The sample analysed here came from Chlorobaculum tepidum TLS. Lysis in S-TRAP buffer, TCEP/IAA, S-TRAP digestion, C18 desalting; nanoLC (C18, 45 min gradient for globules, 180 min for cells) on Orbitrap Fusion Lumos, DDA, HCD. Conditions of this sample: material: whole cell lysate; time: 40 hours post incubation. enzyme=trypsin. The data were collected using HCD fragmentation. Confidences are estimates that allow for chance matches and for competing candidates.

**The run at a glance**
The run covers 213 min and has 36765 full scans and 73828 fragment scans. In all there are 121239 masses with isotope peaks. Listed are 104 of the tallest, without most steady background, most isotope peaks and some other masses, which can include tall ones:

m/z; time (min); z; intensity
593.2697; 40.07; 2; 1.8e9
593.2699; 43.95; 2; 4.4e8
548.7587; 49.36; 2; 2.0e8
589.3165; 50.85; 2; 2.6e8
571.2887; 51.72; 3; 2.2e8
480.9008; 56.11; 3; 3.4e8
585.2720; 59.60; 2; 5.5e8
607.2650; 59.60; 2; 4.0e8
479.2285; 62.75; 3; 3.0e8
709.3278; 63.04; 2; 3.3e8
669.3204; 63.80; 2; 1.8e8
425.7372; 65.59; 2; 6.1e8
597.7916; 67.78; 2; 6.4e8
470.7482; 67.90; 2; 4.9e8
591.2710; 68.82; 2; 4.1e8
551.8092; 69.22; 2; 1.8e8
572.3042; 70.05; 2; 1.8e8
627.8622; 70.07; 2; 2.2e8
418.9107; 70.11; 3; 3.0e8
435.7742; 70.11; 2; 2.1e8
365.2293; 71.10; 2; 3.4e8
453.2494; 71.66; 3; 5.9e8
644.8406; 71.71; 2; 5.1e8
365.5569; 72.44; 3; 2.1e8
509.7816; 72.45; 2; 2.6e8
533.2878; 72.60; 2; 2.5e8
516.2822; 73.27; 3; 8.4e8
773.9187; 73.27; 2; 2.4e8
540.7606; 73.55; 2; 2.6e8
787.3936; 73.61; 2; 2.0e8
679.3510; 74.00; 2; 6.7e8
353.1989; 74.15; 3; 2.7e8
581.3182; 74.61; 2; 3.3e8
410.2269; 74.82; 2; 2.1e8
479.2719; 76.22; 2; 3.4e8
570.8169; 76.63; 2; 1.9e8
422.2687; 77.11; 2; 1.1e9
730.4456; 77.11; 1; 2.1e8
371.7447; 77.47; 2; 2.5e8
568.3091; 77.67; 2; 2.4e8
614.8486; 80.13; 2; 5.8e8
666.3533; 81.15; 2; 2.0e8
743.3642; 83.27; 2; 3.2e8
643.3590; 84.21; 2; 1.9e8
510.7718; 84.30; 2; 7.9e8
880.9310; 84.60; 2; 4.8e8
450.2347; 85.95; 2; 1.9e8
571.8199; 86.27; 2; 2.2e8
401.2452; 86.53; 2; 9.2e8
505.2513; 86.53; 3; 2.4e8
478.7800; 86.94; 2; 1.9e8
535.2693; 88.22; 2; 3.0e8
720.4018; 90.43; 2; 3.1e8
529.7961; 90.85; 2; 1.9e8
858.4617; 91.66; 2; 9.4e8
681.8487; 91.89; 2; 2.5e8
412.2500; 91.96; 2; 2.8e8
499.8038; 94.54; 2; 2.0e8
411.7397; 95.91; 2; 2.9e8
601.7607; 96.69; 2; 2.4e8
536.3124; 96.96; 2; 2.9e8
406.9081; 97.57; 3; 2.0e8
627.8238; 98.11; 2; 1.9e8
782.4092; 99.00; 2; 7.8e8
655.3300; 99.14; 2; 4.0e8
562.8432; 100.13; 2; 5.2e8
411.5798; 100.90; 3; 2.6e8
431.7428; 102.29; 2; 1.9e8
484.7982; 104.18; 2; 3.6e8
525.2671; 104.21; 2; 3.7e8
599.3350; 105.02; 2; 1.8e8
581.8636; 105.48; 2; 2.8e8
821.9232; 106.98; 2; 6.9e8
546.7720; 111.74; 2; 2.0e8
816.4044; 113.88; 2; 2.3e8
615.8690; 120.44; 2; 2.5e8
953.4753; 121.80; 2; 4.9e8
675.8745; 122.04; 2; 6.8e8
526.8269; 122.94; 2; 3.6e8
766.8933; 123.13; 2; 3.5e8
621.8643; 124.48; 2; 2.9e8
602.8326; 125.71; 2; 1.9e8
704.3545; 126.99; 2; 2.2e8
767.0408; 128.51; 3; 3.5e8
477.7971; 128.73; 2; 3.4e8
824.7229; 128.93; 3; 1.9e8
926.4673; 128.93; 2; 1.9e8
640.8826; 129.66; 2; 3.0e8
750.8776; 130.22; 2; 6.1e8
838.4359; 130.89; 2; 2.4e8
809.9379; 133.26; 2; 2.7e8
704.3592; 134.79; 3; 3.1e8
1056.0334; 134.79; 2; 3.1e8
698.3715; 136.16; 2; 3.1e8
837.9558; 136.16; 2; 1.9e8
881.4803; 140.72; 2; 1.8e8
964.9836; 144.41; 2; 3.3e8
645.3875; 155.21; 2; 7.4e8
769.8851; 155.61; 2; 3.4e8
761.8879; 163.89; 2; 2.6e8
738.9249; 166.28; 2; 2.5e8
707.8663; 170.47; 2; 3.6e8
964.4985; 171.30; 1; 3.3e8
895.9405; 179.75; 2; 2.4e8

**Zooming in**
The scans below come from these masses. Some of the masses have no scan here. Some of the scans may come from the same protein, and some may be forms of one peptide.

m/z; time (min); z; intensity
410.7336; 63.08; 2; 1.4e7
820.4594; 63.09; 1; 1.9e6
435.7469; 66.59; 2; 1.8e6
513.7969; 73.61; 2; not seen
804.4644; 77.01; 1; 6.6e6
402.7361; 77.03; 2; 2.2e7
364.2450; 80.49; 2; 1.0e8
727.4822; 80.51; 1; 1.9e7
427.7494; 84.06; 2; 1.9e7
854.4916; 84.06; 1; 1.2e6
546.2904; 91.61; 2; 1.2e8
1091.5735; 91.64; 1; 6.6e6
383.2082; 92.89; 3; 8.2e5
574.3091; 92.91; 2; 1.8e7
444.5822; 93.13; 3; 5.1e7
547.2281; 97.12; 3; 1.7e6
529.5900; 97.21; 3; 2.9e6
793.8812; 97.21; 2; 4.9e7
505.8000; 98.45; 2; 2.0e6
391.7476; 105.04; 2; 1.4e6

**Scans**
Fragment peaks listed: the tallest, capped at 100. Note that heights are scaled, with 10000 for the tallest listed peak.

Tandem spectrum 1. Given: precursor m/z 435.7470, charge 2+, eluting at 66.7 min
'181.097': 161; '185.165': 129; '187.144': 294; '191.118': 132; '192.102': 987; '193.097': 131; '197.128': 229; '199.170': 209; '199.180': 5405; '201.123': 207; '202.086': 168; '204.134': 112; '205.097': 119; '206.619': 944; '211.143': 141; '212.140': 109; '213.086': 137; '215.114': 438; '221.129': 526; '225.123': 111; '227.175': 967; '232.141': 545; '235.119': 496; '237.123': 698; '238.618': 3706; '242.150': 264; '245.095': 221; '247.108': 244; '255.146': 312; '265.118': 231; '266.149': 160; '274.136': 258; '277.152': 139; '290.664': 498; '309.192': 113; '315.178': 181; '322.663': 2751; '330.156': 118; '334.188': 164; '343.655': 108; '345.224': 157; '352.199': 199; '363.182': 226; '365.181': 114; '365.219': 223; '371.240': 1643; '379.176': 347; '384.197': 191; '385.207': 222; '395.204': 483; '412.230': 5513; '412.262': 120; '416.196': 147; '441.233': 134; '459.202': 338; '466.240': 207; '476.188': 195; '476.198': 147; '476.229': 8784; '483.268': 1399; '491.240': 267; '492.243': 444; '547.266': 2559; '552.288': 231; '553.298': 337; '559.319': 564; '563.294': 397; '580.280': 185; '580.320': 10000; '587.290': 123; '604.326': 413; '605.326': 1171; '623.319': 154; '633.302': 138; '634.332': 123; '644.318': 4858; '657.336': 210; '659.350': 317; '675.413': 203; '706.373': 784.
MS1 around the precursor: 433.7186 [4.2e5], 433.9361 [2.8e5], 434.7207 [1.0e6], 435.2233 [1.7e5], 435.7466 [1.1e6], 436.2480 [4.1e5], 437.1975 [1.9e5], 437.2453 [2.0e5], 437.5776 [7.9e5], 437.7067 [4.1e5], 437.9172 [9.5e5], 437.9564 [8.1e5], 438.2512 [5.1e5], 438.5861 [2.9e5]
Proposed peptide: LLPAPM(ox)GR
ID confidence: almost certain, 99%
Lower-ranked matches: -
Peak assignments: [(199.180, "a2+"), (206.619, "y4-CH4SO++"), (211.143, "int(LP)"), (215.114, "y2-NH3+"), (227.175, "b2+"), (232.141, "y2+"), (238.618, "y4++"), (245.095, "int(PM(ox))"), (266.149, "int(PAP)"), (274.136, "y5++"), (290.664, "y6-CH4SO++"), (315.178, "y3-CH4SO+"), (322.663, "y6++"), (379.176, "y3+"), (412.230, "y4-CH4SO+"), (459.202, "y4-NH3+"), (476.229, "y4+"), (483.268, "y5-CH4SO+"), (547.266, "y5+"), (580.320, "y6-CH4SO+"), (644.318, "y6+")]

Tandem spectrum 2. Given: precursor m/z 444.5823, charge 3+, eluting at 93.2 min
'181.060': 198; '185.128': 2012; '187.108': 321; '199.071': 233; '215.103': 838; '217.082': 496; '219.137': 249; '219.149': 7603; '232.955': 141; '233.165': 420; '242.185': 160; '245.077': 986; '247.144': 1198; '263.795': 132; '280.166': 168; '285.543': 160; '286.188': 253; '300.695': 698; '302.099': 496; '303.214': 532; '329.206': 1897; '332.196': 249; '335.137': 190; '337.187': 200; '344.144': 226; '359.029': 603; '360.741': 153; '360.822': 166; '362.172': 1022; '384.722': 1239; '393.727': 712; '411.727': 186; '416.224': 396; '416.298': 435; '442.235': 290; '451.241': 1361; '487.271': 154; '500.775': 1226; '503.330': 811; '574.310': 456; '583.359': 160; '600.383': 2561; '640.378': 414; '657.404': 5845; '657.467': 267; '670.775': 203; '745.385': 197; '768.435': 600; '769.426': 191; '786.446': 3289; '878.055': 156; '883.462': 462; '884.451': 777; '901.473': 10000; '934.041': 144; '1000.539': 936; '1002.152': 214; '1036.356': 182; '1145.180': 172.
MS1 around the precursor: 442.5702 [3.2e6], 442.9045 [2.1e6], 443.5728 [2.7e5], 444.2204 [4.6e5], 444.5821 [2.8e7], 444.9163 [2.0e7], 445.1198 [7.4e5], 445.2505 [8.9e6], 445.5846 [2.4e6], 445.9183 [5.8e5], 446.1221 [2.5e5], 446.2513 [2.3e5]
Proposed peptide: AIFVDEGPSLKR
ID confidence: almost certain, 99%
Lower-ranked matches: -
Peak assignments: [(185.128, "b2+"), (187.108, "int(VD-CO)"), (215.103, "int(VD)"), (217.082, "int(DE-CO)"), (219.149, "int(FV-CO)"), (242.185, "int(LK)"), (245.077, "int(DE)"), (247.144, "int(FV)"), (286.188, "y2-NH3+"), (300.695, "y5++"), (302.099, "int(DEG)"), (303.214, "y2+"), (329.206, "y6++"), (332.196, "b3+"), (344.144, "int(VDE)"), (362.172, "int(FVD)"), (384.722, "y7-H2O++"), (393.727, "y7++"), (416.298, "y3+"), (442.235, "y8-H2O++"), (451.241, "y8++"), (500.775, "y9++"), (503.330, "y4+"), (574.310, "y10++"), (583.359, "y5-NH3+"), (600.383, "y5+"), (640.378, "y6-NH3+"), (657.404, "y6+"), (768.435, "y7-H2O+"), (769.426, "y7-NH3+"), (786.446, "y7+"), (883.462, "y8-H2O+"), (884.451, "y8-NH3+"), (901.473, "y8+"), (1000.539, "y9+")]

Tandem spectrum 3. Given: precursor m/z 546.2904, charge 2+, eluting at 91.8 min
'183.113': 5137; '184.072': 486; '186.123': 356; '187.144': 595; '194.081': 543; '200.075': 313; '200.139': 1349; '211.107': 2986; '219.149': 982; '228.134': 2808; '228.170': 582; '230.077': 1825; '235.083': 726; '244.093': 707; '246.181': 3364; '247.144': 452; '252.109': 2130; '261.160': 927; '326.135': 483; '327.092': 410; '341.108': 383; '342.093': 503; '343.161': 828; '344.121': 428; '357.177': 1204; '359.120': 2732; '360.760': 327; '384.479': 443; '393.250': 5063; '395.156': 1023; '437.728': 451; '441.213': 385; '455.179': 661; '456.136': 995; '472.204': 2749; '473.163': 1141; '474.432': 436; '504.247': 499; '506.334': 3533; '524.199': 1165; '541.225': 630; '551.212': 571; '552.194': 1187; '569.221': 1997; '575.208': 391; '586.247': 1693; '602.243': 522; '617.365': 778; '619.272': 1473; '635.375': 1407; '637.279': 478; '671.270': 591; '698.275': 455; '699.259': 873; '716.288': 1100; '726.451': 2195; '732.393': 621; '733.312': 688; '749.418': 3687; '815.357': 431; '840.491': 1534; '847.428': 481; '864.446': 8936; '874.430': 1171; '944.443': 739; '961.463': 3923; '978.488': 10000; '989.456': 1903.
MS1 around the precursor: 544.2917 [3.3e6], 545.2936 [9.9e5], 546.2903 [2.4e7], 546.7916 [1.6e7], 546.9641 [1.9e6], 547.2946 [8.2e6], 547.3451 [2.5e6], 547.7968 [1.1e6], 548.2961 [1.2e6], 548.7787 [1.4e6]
Proposed peptide: LNDNELFVK
ID confidence: almost certain, 99%
Lower-ranked matches: -
Peak assignments: [(200.139, "a2+"), (211.107, "b2-NH3+"), (219.149, "int(FV-CO)"), (228.134, "b2+"), (228.170, "y2-H2O+"), (230.077, "int(ND)"), (244.093, "int(NE)"), (246.181, "y2+"), (247.144, "int(FV)"), (261.160, "int(LF)"), (326.135, "b3-NH3+"), (341.108, "int(DNE-H2O)"), (343.161, "b3+"), (344.121, "int(NDN)"), (357.177, "int(NEL)"), (359.120, "int(DNE)"), (393.250, "y3+"), (472.204, "int(DNEL)"), (473.163, "int(NDNE)"), (504.247, "int(NELF)"), (506.334, "y4+"), (569.221, "b5-NH3+"), (586.247, "b5+"), (617.365, "y5-H2O+"), (635.375, "y5+"), (732.393, "y6-NH3+"), (749.418, "y6+"), (864.446, "y7+"), (961.463, "y8-NH3+"), (978.488, "y8+")]

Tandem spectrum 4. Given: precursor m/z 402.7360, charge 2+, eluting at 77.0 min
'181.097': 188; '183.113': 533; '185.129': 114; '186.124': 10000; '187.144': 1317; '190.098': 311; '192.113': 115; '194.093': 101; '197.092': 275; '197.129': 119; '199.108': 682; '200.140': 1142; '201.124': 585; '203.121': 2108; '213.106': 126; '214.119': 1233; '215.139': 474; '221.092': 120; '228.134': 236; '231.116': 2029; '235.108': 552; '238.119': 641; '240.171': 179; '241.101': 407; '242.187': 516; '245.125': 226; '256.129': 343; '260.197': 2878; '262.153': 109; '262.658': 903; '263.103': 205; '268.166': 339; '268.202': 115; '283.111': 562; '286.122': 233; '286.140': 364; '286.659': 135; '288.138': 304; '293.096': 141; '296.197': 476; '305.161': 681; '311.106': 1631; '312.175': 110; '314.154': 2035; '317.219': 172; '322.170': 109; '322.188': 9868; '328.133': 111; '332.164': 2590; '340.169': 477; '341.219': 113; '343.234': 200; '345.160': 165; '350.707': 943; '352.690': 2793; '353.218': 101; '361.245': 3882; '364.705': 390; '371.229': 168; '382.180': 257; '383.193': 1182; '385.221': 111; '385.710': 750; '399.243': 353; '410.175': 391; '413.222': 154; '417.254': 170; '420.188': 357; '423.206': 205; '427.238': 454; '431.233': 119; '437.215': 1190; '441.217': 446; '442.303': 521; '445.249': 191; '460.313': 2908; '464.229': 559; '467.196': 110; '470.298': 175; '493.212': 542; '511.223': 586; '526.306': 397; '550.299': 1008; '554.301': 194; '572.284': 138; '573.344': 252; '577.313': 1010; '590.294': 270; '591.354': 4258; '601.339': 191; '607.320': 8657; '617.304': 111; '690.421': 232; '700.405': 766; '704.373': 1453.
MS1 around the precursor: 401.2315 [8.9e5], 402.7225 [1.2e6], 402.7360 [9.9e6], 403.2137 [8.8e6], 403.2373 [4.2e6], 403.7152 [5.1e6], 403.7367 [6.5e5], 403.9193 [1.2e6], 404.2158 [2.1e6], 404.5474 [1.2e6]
Proposed peptide: NVMVTLK
ID confidence: almost certain, 99%
Lower-ranked matches: -
Peak assignments: [(186.124, "a2+"), (197.092, "b2-NH3+"), (214.119, "b2+"), (242.187, "y2-H2O+"), (260.197, "y2+"), (314.154, "int(MVT-H2O)"), (328.133, "b3-NH3+"), (332.164, "int(MVT)"), (343.234, "y3-H2O+"), (345.160, "b3+"), (361.245, "y3+"), (431.233, "int(VMVT)"), (442.303, "y4-H2O+"), (445.249, "int(MVTL)"), (460.313, "y4+"), (573.344, "y5-H2O+"), (591.354, "y5+"), (690.421, "y6+")]
Probably mixed in: TPGIDFR, 2+, precursor 403.21. Ions: b2+ 199.108, b3+ 256.129, y2+ 322.188, y3+ 437.215, y4+ 550.299, y5+ 607.320, y6+ 704.373

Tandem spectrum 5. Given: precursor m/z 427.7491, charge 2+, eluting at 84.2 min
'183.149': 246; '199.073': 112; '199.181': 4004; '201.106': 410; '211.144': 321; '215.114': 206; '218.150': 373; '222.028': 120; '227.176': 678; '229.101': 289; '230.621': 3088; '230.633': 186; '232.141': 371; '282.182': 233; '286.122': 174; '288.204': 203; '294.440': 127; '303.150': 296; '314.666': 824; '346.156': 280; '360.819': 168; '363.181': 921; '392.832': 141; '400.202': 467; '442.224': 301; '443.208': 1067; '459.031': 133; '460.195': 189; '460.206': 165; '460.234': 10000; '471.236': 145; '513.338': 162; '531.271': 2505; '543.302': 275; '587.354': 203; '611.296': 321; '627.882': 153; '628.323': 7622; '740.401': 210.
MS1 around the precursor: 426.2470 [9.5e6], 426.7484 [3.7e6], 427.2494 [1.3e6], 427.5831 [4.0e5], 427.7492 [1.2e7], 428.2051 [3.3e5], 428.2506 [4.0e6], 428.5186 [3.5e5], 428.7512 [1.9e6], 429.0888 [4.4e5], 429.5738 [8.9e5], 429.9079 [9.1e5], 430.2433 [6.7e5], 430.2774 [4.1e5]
Against scan 1, the neutral mass is about 16.00 Da lighter. Recurring here: scan 1's b2+ and y2+. Shifted by that mass, divided by the ion's charge: that scan's y3+ to 363.181, y4+ to 460.234, y4++ to 230.621, y5+ to 531.271, y6+ to 628.323.
Proposed peptide: LLPAPMGR
ID confidence: almost certain, 99%
Lower-ranked matches: -
Peak assignments: [(183.149, "int(LP-CO)"), (199.181, "a2+"), (201.106, "int(PM-CO)"), (211.144, "int(LP)"), (215.114, "y2-NH3+"), (227.176, "b2+"), (229.101, "int(PM)"), (230.621, "y4++"), (232.141, "y2+"), (282.182, "int(LPA)"), (286.122, "int(PMG)"), (314.666, "y6++"), (346.156, "y3-NH3+"), (363.181, "y3+"), (442.224, "y4-H2O+"), (443.208, "y4-NH3+"), (460.234, "y4+"), (531.271, "y5+"), (611.296, "y6-NH3+"), (628.323, "y6+")]

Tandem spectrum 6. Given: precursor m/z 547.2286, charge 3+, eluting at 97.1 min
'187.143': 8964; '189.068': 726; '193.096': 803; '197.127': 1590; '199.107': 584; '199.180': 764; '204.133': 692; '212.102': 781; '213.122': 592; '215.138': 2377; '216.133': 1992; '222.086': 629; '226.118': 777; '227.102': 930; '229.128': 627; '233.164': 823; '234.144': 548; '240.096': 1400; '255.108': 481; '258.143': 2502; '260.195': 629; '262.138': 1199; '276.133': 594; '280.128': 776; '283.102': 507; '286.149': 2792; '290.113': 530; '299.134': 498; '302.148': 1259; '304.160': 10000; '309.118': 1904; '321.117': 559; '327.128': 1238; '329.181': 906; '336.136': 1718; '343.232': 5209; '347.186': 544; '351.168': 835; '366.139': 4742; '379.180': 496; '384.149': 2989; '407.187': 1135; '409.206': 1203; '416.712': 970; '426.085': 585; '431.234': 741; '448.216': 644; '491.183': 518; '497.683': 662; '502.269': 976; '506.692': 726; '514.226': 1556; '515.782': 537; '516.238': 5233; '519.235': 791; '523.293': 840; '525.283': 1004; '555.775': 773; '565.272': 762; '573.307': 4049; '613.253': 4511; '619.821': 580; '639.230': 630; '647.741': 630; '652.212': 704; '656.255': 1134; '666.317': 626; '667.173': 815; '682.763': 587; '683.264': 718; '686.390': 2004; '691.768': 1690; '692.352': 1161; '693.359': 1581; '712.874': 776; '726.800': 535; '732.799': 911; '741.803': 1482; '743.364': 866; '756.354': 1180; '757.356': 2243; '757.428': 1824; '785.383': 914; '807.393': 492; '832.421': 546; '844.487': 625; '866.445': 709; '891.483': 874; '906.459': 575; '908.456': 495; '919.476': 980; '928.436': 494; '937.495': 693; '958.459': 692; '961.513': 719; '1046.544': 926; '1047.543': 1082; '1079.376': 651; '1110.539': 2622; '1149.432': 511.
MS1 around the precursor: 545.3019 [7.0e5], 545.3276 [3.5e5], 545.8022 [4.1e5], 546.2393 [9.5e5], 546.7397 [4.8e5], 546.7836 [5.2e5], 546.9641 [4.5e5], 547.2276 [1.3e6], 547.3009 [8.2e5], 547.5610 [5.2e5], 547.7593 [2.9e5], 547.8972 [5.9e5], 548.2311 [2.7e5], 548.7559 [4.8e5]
Proposed peptide: no confident match

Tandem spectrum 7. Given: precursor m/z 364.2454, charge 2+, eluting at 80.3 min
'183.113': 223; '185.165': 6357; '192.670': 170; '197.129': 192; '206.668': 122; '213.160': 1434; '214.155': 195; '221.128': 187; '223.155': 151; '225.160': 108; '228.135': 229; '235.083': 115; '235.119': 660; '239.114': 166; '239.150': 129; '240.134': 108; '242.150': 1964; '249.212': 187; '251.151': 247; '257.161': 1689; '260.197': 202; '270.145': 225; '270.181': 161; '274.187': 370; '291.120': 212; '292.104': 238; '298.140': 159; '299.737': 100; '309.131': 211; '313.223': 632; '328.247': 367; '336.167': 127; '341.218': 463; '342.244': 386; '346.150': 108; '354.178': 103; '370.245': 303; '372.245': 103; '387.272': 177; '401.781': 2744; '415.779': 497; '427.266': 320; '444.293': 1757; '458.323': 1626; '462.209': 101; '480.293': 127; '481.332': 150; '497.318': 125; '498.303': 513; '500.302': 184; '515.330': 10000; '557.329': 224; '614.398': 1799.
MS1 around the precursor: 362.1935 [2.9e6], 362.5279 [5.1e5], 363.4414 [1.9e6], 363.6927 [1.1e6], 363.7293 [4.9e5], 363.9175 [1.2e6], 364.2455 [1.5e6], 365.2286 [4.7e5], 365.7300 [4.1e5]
Proposed peptide: LVAGLVR
ID confidence: almost certain, 99%
Lower-ranked matches: -
Peak assignments: [(185.165, "a2+"), (213.160, "b2+"), (228.135, "int(VAG)"), (242.150, "int(AGL)"), (257.161, "y2-NH3+"), (270.181, "int(GLV)"), (274.187, "y2+"), (313.223, "a4+"), (341.218, "b4+"), (370.245, "y3-NH3+"), (387.272, "y3+"), (427.266, "y4-NH3+"), (444.293, "y4+"), (498.303, "y5-NH3+"), (515.330, "y5+"), (614.398, "y6+")]

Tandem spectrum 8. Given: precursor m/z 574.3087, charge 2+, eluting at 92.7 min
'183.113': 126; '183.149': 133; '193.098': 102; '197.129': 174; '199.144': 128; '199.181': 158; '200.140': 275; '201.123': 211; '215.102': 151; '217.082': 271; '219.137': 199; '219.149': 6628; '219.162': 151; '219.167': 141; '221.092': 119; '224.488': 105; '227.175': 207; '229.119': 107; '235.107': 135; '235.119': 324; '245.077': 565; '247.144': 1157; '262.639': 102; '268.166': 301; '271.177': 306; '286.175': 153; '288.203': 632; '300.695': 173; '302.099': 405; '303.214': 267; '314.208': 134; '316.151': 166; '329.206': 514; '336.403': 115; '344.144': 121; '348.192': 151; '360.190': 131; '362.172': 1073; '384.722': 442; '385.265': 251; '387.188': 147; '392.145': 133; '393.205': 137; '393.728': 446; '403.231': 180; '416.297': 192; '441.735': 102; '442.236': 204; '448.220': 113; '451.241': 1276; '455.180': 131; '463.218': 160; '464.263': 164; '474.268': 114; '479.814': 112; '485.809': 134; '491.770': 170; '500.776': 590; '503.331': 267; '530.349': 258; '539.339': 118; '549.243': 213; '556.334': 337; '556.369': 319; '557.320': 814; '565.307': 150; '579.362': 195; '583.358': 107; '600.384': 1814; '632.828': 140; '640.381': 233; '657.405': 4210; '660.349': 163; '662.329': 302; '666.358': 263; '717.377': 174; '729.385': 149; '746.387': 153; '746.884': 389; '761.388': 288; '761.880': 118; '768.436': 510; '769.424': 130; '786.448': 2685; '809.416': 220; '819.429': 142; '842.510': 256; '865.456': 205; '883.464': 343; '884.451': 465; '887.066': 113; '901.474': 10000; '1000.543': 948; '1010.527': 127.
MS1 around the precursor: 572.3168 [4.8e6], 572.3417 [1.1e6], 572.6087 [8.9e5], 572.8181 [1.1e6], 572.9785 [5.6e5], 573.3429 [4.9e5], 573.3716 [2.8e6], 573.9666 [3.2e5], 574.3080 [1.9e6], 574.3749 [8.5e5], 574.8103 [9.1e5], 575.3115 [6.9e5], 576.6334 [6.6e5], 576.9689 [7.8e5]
Against scan 2, this peptide measures about 184.12 Da lighter. Recurring here: that scan's y6+, y6++, y7+, y7++, y8+, y8++, y9+ and y9++.
Proposed peptide: FVDEGPSLKR
ID confidence: almost certain, 99%
Lower-ranked matches: -
Peak assignments: [(183.113, "int(SL-H2O)"), (201.123, "int(SL)"), (215.102, "int(VD)"), (217.082, "int(DE-CO)"), (219.149, "a2+"), (245.077, "int(DE)"), (247.144, "b2+"), (300.695, "y5++"), (302.099, "int(DEG)"), (303.214, "y2+"), (329.206, "y6++"), (344.144, "int(VDE)"), (362.172, "b3+"), (384.722, "y7-H2O++"), (393.728, "y7++"), (416.297, "y3+"), (442.236, "y8-H2O++"), (451.241, "y8++"), (491.770, "y9-H2O++"), (500.776, "y9++"), (503.331, "y4+"), (565.307, "prec-H2O++"), (583.358, "y5-NH3+"), (600.384, "y5+"), (640.381, "y6-NH3+"), (657.405, "y6+"), (768.436, "y7-H2O+"), (769.424, "y7-NH3+"), (786.448, "y7+"), (883.464, "y8-H2O+"), (884.451, "y8-NH3+"), (901.474, "y8+"), (1000.543, "y9+")]

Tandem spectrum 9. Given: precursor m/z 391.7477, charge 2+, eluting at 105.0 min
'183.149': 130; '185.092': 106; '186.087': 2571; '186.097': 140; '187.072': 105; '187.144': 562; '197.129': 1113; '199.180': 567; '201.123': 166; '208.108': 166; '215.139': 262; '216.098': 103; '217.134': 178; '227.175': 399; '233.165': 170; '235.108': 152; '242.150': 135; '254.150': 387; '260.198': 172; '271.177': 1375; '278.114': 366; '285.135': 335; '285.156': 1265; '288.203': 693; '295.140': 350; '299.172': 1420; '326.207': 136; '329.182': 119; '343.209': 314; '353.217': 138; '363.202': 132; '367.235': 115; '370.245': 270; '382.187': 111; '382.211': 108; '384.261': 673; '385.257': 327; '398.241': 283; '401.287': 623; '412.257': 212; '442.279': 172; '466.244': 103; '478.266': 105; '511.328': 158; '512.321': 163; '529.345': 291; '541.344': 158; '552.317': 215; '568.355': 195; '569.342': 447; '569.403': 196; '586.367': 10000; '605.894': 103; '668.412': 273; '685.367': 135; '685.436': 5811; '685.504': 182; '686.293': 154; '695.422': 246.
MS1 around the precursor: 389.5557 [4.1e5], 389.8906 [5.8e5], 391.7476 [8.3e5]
Proposed peptide: (pyro)-QAKAILR
ID confidence: highly likely, 85%
Lower-ranked matches: another sequence or form (less likely, 15%)
Peak assignments: [(271.177, "y2-NH3+"), (288.203, "y2+"), (382.211, "b4+"), (384.261, "y3-NH3+"), (401.287, "y3+"), (478.266, "b5-NH3+")]

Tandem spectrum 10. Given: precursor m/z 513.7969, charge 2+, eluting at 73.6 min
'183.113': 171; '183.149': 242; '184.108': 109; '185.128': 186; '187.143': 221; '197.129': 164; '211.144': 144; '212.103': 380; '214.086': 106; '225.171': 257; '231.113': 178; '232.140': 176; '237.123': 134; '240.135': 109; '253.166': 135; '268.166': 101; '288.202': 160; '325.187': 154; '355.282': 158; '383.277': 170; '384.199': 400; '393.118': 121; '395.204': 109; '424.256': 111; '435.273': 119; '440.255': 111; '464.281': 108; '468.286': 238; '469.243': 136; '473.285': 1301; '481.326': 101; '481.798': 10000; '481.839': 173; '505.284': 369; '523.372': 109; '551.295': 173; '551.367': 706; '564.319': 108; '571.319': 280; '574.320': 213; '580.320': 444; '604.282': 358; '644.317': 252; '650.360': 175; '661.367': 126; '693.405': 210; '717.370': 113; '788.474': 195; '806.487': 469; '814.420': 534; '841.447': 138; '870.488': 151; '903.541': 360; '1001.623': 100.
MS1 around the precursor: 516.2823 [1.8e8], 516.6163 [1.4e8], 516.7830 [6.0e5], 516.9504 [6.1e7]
Against scan 1, the neutral mass is about 156.10 Da heavier. The peaks in common include that scan's y2+ and y6+. Moved by the same mass: that scan's b2+ to 383.277 (b3+ here).
Proposed peptide: RLLPAPM(ox)GR
ID confidence: highly likely, 90%
Lower-ranked matches: -
Peak assignments: [(232.140, "y2+"), (253.166, "b2-NH3+"), (355.282, "a3+"), (383.277, "b3+"), (481.798, "prec-CH4SO++"), (505.284, "prec-NH3++"), (523.372, "a5+"), (551.367, "b5+"), (580.320, "y6-CH4SO+"), (644.317, "y6+"), (693.405, "y7-CH4SO+"), (788.474, "b8-CH4SO+"), (806.487, "y8-CH4SO+"), (870.488, "y8+")]

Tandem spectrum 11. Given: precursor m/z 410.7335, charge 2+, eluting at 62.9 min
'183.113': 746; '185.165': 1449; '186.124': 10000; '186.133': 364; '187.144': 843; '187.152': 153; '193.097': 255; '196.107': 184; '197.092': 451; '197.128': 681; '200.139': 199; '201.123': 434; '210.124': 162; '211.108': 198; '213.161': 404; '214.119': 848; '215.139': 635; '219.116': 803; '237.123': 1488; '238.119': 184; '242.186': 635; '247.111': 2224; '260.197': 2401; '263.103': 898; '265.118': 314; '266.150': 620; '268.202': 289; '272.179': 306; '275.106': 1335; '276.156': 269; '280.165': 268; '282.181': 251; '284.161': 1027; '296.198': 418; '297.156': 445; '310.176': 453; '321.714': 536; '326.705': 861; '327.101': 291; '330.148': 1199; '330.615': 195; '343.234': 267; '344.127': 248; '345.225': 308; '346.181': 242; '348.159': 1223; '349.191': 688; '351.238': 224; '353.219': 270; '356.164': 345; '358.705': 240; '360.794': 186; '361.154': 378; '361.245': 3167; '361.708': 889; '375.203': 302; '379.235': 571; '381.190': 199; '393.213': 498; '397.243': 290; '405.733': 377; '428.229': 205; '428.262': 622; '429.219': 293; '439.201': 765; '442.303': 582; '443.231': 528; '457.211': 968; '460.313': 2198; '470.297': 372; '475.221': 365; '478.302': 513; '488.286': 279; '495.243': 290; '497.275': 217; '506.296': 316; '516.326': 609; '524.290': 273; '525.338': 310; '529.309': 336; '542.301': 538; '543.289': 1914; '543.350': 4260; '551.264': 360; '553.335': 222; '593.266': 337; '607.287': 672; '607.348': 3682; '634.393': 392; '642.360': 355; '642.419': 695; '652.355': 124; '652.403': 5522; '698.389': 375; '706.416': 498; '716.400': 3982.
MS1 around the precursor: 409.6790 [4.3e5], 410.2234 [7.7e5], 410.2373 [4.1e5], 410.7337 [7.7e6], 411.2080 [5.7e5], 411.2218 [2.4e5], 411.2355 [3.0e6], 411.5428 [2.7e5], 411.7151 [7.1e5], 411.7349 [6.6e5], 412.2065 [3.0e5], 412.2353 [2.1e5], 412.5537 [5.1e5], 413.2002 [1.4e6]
Against scan 4, this peptide measures about 16.00 Da heavier. Recurring here: scan 4's b2+, y2+, y3+ and y4+. Shifted by that mass: scan 4's b3+ to 361.154, y5+ to 607.348, y6+ to 706.416.
Proposed peptide: NVM(ox)VTLK
ID confidence: almost certain, 99%
Lower-ranked matches: -
Peak assignments: [(186.124, "a2+"), (196.107, "b2-H2O+"), (197.092, "b2-NH3+"), (214.119, "b2+"), (242.186, "y2-H2O+"), (260.197, "y2+"), (297.156, "b3-CH4SO+"), (330.148, "int(M(ox)VT-H2O)"), (343.234, "y3-H2O+"), (344.127, "b3-NH3+"), (346.181, "int(VM(ox)V)"), (348.159, "int(M(ox)VT)"), (361.154, "b3+"), (361.245, "y3+"), (442.303, "y4-H2O+"), (460.313, "y4+"), (497.275, "b5-CH4SO+"), (543.350, "y5-CH4SO+"), (607.348, "y5+"), (642.419, "y6-CH4SO+"), (706.416, "y6+")]

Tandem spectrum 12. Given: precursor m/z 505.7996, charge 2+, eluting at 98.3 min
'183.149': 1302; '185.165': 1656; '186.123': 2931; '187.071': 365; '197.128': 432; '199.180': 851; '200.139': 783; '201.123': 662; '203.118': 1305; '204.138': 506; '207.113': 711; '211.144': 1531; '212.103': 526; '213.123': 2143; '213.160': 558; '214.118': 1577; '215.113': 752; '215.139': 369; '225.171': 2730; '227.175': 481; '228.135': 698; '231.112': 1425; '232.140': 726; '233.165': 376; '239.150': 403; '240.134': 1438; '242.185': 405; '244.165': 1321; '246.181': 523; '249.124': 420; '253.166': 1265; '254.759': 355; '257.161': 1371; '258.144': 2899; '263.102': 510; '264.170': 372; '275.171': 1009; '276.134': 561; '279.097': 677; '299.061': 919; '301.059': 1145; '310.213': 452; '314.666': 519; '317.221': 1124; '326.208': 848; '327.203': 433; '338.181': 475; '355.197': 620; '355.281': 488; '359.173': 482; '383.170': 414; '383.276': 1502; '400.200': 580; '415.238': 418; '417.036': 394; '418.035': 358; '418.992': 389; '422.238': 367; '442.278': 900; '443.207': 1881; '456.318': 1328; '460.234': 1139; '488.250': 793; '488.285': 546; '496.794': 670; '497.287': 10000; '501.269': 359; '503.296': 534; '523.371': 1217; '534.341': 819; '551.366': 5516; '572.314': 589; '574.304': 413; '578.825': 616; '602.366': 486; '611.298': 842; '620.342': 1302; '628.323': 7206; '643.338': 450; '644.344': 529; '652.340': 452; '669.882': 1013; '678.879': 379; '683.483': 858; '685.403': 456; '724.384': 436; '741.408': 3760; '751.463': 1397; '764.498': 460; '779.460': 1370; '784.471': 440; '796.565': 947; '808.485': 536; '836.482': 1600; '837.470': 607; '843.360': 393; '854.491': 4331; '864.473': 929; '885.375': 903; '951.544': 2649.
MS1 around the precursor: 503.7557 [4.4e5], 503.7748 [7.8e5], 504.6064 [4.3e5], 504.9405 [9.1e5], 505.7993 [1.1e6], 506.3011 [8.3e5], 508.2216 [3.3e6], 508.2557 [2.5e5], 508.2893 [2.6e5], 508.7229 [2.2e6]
Relative to scan 10, the neutral mass is about 15.99 Da lighter. Recurring here: that scan's b3+, b5+ and y2+. Moved by the same mass: scan 10's y6+ to 628.323, y8+ to 854.491.
Proposed peptide: RLLPAPMGR
ID confidence: almost certain, 99%
Lower-ranked matches: -
Peak assignments: [(183.149, "int(LP-CO)"), (199.180, "int(LL-CO)"), (211.144, "int(LP)"), (215.113, "y2-NH3+"), (227.175, "int(LL)"), (232.140, "y2+"), (253.166, "b2-NH3+"), (314.666, "y6++"), (355.281, "a3+"), (383.276, "b3+"), (443.207, "y4-NH3+"), (460.234, "y4+"), (496.794, "prec-H2O++"), (497.287, "prec-NH3++"), (523.371, "a5+"), (534.341, "b5-NH3+"), (551.366, "b5+"), (611.298, "y6-NH3+"), (628.323, "y6+"), (724.384, "y7-NH3+"), (741.408, "y7+"), (751.463, "a7+"), (779.460, "b7+"), (808.485, "a8+"), (836.482, "b8+"), (837.470, "y8-NH3+"), (854.491, "y8+")]
Probably mixed in: NVIKVPIVK, 2+, precursor 505.34. Ions: b2+ 214.118, y2+ 246.181, b3+ 327.203, y4+ 456.318, y6+ 683.483, b7+ 764.498, y7+ 796.565

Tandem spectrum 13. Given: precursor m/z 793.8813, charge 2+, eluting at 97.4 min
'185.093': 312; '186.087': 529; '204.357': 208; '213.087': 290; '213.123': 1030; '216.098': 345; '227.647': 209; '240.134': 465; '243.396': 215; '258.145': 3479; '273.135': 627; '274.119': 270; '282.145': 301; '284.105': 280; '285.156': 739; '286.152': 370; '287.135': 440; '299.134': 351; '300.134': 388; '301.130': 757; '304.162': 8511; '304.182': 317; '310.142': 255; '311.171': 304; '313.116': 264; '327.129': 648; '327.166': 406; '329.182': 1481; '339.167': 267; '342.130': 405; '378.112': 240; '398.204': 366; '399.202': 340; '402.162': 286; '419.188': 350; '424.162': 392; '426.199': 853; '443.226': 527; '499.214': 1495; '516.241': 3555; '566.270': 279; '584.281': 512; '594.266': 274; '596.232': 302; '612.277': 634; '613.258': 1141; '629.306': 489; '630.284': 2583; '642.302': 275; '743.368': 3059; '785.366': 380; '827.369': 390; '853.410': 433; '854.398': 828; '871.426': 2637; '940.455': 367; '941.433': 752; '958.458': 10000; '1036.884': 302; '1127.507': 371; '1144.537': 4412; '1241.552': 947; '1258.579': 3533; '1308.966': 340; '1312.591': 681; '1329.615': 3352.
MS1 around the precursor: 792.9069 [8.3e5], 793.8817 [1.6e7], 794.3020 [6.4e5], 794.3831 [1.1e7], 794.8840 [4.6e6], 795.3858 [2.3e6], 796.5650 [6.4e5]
Proposed peptide: SAVANWSQLNPDER
ID confidence: almost certain, 99%
Lower-ranked matches: -
Peak assignments: [(185.093, "int(PD-CO)"), (186.087, "int(AN)"), (213.087, "int(PD)"), (216.098, "int(SQ)"), (240.134, "b3-H2O+"), (258.145, "b3+"), (273.135, "int(NW-CO)"), (274.119, "int(WS)"), (285.156, "int(VAN)"), (286.152, "y2-H2O+"), (287.135, "y2-NH3+"), (301.130, "int(NW)"), (304.162, "y2+"), (311.171, "b4-H2O+"), (327.129, "int(NPD)"), (329.182, "b4+"), (342.130, "int(PDE)"), (402.162, "y3-NH3+"), (419.188, "y3+"), (426.199, "b5-NH3+"), (443.226, "b5+"), (499.214, "y4-NH3+"), (516.241, "y4+"), (612.277, "b6-NH3+"), (613.258, "y5-NH3+"), (629.306, "b6+"), (630.284, "y5+"), (743.368, "y6+"), (785.366, "prec-NH3++"), (827.369, "b8-NH3+"), (853.410, "y7-H2O+"), (854.398, "y7-NH3+"), (871.426, "y7+"), (940.455, "b9-NH3+"), (941.433, "y8-NH3+"), (958.458, "y8+"), (1127.507, "y9-NH3+"), (1144.537, "y9+"), (1241.552, "y10-NH3+"), (1258.579, "y10+"), (1312.591, "y11-NH3+"), (1329.615, "y11+")]

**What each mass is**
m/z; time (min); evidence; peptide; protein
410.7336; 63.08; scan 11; NVM(ox)VTLK; rplV
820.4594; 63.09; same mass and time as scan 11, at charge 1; NVM(ox)VTLK; rplV
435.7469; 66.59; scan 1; LLPAPM(ox)GR; rplV
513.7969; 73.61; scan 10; RLLPAPM(ox)GR; rplV
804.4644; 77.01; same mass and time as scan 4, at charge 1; NVMVTLK; rplV
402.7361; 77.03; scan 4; NVMVTLK; rplV
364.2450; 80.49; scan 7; LVAGLVR; rplV
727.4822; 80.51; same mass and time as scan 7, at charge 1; LVAGLVR; rplV
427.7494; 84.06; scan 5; LLPAPMGR; rplV
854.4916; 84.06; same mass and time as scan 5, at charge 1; LLPAPMGR; rplV
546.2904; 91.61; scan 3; LNDNELFVK; rplV
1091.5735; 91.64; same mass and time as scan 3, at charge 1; LNDNELFVK; rplV
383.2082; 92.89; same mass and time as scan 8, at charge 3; FVDEGPSLKR; rplV
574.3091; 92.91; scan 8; FVDEGPSLKR; rplV
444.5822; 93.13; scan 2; AIFVDEGPSLKR; rplV
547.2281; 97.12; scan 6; unknown; -
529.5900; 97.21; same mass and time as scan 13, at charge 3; SAVANWSQLNPDER; rplV
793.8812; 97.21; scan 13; SAVANWSQLNPDER; rplV
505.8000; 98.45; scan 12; RLLPAPMGR; rplV
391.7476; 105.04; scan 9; (pyro)-QAKAILR; rplV

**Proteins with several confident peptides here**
- Scans 1, 2, 3, 4, 5, 7, 8, 9, 10, 11, 12 and 13: 9 peptides of Large ribosomal subunit protein uL22 (rplV, Q8KAH7). These scans cover residues 2-8, 19-25 and 46-95 of its 119 residues.